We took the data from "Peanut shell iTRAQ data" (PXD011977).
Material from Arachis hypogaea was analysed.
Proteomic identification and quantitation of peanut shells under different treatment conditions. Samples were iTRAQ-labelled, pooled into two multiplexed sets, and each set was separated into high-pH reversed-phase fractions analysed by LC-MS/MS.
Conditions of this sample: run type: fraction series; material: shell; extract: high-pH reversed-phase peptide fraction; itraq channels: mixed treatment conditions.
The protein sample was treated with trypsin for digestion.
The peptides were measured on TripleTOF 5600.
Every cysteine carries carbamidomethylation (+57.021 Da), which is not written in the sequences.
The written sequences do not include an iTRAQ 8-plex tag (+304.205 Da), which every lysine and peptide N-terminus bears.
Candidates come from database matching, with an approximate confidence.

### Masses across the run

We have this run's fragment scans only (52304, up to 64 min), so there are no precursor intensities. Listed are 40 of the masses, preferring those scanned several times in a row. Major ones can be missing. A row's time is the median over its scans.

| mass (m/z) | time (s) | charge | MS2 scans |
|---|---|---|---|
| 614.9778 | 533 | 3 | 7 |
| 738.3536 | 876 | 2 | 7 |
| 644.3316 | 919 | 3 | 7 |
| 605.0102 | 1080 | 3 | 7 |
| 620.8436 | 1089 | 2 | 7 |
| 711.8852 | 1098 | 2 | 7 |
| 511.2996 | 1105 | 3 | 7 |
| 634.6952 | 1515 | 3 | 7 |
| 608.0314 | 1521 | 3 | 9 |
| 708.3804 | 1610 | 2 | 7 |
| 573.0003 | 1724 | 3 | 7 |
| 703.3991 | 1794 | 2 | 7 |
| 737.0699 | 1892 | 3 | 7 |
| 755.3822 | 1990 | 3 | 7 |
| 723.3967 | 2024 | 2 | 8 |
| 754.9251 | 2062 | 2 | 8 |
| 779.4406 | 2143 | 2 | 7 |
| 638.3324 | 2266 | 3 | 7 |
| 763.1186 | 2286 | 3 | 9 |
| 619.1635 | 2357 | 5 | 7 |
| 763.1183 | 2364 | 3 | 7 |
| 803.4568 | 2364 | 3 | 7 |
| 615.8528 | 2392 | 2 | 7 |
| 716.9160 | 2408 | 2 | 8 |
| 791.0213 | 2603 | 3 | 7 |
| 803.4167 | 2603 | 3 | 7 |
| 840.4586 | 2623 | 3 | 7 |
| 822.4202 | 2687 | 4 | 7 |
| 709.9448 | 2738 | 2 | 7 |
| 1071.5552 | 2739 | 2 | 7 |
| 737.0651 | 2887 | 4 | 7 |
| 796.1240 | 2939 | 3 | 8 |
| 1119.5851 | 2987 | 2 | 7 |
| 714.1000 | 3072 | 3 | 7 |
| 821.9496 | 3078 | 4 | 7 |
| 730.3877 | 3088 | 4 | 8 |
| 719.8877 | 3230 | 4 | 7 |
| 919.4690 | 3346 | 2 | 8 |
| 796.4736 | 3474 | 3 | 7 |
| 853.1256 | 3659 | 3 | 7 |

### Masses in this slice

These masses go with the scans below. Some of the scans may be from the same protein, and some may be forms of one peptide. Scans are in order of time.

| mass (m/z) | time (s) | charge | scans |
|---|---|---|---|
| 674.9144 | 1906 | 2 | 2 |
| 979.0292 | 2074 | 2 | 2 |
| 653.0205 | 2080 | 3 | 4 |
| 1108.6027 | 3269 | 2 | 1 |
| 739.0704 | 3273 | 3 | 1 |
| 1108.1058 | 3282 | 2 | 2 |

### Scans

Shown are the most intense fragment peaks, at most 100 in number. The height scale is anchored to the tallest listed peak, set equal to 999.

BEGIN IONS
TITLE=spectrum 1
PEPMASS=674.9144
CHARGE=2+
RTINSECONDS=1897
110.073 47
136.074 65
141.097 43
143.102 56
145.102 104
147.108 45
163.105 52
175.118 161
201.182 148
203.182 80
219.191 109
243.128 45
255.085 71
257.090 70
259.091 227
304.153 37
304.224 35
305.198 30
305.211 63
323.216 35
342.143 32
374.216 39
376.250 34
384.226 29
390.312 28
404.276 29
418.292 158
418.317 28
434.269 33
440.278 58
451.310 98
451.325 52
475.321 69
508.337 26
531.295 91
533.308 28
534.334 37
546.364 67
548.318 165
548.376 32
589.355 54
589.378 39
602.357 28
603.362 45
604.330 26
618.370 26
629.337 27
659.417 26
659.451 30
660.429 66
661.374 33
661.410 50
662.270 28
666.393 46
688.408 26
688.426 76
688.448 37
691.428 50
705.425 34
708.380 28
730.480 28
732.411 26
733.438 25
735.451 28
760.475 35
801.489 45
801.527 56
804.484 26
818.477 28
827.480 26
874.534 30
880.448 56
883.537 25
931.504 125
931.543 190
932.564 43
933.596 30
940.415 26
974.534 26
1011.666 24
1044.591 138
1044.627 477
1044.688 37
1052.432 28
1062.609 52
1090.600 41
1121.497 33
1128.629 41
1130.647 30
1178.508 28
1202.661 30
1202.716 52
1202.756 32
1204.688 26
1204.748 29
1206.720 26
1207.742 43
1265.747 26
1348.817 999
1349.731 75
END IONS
Peak labels: y_1 at 175.118, y_4 at 548.318, y_5 at 661.410, y_6 at 760.475, y_8 at 931.543, b_1 at 418.292, b_2 at 475.321, b_3 at 589.355, b_4 at 688.426, b_5 at 801.527, b_7 at 1011.666, y_4-NH3 at 531.295, precursor-NH3++ at 666.393, immonium Y at 136.074
First choice: LGNVIPLYR
Reliability: confident

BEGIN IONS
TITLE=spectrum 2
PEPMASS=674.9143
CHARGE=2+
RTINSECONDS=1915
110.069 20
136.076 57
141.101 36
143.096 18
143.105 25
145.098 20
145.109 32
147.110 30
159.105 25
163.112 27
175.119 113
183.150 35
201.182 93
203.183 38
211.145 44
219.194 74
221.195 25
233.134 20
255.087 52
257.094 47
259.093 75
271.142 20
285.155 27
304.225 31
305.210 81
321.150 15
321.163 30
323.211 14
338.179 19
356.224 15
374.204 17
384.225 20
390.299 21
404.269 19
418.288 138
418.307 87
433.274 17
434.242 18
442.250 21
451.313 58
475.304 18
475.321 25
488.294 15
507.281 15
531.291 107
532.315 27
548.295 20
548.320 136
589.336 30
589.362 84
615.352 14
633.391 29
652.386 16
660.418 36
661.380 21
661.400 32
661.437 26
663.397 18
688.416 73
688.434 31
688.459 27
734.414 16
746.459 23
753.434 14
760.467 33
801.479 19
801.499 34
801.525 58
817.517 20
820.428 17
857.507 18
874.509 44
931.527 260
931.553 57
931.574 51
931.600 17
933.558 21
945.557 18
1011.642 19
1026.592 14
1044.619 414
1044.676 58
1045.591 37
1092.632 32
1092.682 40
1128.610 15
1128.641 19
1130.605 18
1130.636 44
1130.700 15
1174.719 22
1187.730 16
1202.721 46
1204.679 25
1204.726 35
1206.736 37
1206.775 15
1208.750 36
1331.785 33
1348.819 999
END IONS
Same precursor as scan 1 and at about the same time. Recurring here: that scan's b_3, b_4, b_5, y_1, y_4, y_5, y_6 and y_8.
Peak labels: y_1 at 175.119, y_2 at 338.179, y_4 at 548.320, y_5 at 661.400, y_6 at 760.467, y_7 at 874.509, y_8 at 931.527, b_2 at 475.321, b_3 at 589.362, b_4 at 688.434, b_5 at 801.525, b_7 at 1011.642, b_8 at 1174.719, y_2-NH3 at 321.150, y_3-NH3 at 434.242, y_4-NH3 at 531.291, a_1 at 390.299, precursor at 1348.819, int. GNV at 271.142, int. GNVI at 384.225, immonium Y at 136.076, whole tag at 305.210
First choice: LGNVIPLYR
Reliability: confident

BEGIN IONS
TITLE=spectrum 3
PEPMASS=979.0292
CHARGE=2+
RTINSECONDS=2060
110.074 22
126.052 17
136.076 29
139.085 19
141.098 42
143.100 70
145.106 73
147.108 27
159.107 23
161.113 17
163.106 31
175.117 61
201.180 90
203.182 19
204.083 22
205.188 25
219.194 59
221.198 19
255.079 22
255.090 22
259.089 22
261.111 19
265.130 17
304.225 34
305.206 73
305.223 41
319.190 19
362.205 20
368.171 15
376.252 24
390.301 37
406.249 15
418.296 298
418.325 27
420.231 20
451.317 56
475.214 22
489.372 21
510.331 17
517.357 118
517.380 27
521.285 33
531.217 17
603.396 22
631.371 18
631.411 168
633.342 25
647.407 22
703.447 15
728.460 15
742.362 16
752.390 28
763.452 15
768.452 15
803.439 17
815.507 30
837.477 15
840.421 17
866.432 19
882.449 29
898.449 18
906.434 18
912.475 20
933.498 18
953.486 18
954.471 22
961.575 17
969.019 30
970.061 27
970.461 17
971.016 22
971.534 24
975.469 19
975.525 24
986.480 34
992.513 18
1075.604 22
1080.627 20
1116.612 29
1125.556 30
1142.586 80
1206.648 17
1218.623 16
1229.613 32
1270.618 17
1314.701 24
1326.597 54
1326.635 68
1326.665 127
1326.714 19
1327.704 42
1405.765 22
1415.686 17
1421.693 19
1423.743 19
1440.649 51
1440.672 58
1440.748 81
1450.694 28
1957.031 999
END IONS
Peak labels: y_1 at 175.117, y_7 at 882.449, y_9 at 1142.586, y_10 at 1229.613, y_11 at 1326.665, y_12 at 1440.672, b_1 at 418.296, b_2 at 517.357, b_3 at 631.411, b_4 at 728.460, b_5 at 815.507, b_7 at 1075.604, b_8 at 1206.648, y_5-NH3 at 633.342, y_9-NH3 at 1125.556, a_1 at 390.301, a_2 at 489.372, immonium Y at 136.076
First choice: IVNPSPYMTYLQAR
Reliability: confident

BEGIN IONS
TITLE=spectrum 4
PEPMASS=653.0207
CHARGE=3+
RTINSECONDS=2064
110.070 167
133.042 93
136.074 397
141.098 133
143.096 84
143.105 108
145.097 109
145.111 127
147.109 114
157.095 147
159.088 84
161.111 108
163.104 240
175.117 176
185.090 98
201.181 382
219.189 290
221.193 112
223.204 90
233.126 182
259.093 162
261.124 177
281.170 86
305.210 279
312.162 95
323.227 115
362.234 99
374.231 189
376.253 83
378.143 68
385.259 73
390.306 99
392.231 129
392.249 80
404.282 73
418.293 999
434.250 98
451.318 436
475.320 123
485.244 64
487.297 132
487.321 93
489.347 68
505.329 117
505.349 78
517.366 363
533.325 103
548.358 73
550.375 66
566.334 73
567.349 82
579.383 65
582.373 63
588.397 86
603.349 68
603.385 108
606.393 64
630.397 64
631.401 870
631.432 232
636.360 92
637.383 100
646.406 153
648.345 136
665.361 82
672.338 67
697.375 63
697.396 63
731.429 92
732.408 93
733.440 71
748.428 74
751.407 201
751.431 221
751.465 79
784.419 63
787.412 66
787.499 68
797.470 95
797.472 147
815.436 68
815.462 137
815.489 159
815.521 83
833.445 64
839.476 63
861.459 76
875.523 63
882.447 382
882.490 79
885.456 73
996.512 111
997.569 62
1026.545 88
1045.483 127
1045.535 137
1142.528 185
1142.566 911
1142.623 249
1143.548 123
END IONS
Same neutral mass as scan 3, at another charge and at about the same time. Recurring here: that scan's b_1, b_2, b_3, b_5, y_1, y_7 and y_9.
Peak labels: y_1 at 175.117, y_4 at 487.297, y_6 at 751.407, y_7 at 882.447, y_9 at 1142.566, b_1 at 418.293, b_2 at 517.366, b_3 at 631.401, b_5 at 815.489, b_5-H2O at 797.472, a_1 at 390.306, a_5 at 787.499, immonium Y at 136.074, whole tag at 305.210
First choice: IVNPSPYMTYLQAR
Reliability: confident

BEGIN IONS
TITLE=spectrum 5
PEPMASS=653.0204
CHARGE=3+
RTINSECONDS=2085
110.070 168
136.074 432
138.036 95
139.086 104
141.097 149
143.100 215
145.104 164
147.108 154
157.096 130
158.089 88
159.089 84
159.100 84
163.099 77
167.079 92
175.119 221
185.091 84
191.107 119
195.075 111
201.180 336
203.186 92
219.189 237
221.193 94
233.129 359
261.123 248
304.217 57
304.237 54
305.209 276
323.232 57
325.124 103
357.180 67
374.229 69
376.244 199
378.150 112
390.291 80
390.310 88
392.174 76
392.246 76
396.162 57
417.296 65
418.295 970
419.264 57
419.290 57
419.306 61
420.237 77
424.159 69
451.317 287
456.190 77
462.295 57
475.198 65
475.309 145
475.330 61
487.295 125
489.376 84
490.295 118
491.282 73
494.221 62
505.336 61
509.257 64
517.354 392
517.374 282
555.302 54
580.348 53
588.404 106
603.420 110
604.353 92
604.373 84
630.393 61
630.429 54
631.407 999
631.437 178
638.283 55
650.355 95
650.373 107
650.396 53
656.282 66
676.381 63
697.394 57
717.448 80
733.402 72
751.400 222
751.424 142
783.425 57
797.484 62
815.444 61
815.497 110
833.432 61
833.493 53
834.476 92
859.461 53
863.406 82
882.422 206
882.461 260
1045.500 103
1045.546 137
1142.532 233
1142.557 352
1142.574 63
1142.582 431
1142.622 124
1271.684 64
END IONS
Same precursor as scan 4 and at about the same time. The peaks in common include that scan's b_2, b_3, b_5, y_1, y_4, y_6, y_7 and y_9.
Peak labels: y_1 at 175.119, y_4 at 487.295, y_5 at 650.355, y_6 at 751.400, y_7 at 882.461, y_8 at 1045.500, y_9 at 1142.574, b_1 at 418.295, b_2 at 517.374, b_3 at 631.407, b_5 at 815.497, y_6-H2O at 733.402, b_5-H2O at 797.484, a_2 at 489.376, a_3 at 603.420, immonium Y at 136.074
First choice: IVNPSPYMTYLQAR
Reliability: confident

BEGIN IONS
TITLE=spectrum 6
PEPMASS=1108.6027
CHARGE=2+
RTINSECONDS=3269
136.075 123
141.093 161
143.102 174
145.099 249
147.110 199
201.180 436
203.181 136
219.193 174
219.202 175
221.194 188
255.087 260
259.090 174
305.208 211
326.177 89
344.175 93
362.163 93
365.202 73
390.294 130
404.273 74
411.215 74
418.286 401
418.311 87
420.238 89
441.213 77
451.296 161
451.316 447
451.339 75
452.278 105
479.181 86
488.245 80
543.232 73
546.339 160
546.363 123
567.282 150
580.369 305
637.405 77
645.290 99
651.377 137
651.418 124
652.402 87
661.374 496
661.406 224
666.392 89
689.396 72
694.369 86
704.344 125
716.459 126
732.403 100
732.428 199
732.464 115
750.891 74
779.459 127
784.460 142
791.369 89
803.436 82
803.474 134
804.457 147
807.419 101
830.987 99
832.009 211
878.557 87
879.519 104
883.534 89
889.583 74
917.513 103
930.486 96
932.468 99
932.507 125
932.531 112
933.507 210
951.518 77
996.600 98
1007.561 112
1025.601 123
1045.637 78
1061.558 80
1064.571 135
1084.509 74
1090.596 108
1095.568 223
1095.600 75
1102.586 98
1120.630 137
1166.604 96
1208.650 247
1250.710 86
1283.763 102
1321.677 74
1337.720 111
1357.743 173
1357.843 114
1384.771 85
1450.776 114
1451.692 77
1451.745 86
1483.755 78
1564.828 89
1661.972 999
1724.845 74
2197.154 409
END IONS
Peak labels: y_1 at 451.316, y_2 at 580.369, y_6 at 1007.561, y_7 at 1120.630, b_2 at 546.363, b_3 at 661.374, b_4 at 732.428, b_5 at 803.474, b_6 at 932.507, b_7 at 1095.568, b_8 at 1208.650, b_9 at 1337.720, b_10 at 1451.745, b_11 at 1564.828, a_1 at 390.294, immonium Y at 136.075, b_6 isotope at 933.507
First choice: LQDAAEYIENLAEK isolated at M+1
Reliability: confident

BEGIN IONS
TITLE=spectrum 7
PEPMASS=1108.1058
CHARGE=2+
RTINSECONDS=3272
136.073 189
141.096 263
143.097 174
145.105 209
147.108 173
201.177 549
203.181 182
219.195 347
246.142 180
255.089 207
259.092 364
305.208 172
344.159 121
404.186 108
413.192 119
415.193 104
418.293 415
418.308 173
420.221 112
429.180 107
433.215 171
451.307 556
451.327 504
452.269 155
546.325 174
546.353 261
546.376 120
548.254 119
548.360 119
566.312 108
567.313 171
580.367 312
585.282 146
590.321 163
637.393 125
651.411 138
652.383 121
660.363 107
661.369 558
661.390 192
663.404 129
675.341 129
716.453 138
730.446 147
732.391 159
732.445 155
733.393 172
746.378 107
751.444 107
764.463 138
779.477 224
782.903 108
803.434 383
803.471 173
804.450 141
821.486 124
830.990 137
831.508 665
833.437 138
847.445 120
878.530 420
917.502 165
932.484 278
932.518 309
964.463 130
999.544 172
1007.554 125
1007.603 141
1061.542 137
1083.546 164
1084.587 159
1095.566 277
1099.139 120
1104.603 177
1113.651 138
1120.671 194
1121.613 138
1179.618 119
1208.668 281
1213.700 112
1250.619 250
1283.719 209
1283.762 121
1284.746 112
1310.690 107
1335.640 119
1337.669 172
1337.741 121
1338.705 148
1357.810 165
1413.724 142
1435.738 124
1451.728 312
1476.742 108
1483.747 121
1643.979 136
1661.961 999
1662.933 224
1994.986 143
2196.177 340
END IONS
Peak labels: y_2 at 580.367, y_3 at 651.411, y_5 at 878.530, y_6 at 1007.554, y_7 at 1120.671, y_8 at 1283.719, b_1 at 418.293, b_2 at 546.353, b_3 at 661.390, b_5 at 803.471, b_6 at 932.484, b_7 at 1095.566, b_8 at 1208.668, b_9 at 1337.669, b_10 at 1451.728, y_10-H2O++ at 733.393
First choice: LQDAAEYIENLAEK
Reliability: confident

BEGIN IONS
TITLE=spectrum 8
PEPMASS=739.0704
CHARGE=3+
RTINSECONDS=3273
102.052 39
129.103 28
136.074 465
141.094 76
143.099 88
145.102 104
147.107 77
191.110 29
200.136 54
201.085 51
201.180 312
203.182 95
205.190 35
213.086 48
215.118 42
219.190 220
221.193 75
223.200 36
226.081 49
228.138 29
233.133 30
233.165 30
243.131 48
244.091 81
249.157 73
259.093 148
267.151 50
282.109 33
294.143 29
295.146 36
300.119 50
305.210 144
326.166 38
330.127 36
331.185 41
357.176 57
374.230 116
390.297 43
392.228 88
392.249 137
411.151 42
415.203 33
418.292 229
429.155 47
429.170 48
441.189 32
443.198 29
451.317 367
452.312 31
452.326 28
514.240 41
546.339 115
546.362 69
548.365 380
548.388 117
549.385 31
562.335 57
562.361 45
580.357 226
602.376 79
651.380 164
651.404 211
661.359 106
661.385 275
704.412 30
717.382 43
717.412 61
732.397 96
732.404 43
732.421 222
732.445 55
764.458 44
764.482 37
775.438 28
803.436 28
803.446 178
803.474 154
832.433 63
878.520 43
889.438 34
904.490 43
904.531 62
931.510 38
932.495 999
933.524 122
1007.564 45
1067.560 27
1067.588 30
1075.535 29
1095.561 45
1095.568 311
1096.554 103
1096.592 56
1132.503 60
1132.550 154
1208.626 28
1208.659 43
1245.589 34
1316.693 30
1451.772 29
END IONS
The same neutral mass as scan 7, in a different charge state and at about the same time. Shared peaks include that scan's b_3, b_6, b_7, b_8, y_2, y_3, y_5 and y_6.
Peak labels: y_1 at 451.317, y_2 at 580.357, y_3 at 651.404, y_4 at 764.482, y_5 at 878.520, y_6 at 1007.564, b_1 at 418.292, b_2 at 546.362, b_3 at 661.385, b_4 at 732.421, b_5 at 803.446, b_6 at 932.495, b_7 at 1095.561, b_8 at 1208.659, y_2-H2O at 562.361, y_4-NH3++ at 374.230, a_1 at 390.297, a_7 at 1067.560, int. IEN at 357.176, immonium Y at 136.074, whole tag at 305.210
First choice: LQDAAEYIENLAEK
Reliability: confident

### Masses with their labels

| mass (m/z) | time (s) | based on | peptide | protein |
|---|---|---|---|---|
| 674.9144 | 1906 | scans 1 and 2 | LGNVIPLYR | anthranilate synthase (A0A444XUC6) |
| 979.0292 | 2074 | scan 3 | IVNPSPYMTYLQAR | anthranilate synthase (A0A444XUC6) |
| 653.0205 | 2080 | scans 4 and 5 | IVNPSPYMTYLQAR | anthranilate synthase (A0A444XUC6) |
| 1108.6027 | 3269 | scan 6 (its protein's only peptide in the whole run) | LQDAAEYIENLAEK isolated at M+1 | Uncharacterized protein (A0A444Y998) (rests on one peptide) |
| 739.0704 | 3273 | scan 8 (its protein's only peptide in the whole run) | LQDAAEYIENLAEK | Uncharacterized protein (A0A444Y998) (rests on one peptide) |
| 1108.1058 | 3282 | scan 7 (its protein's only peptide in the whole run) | LQDAAEYIENLAEK | Uncharacterized protein (A0A444Y998) (rests on one peptide) |

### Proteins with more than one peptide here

- Scans 1, 2, 3, 4 and 5: 2 peptides of anthranilate synthase (Ahy_B09g099660, A0A444XUC6). These scans cover residues 60-68 and 333-346 of its 578 residues.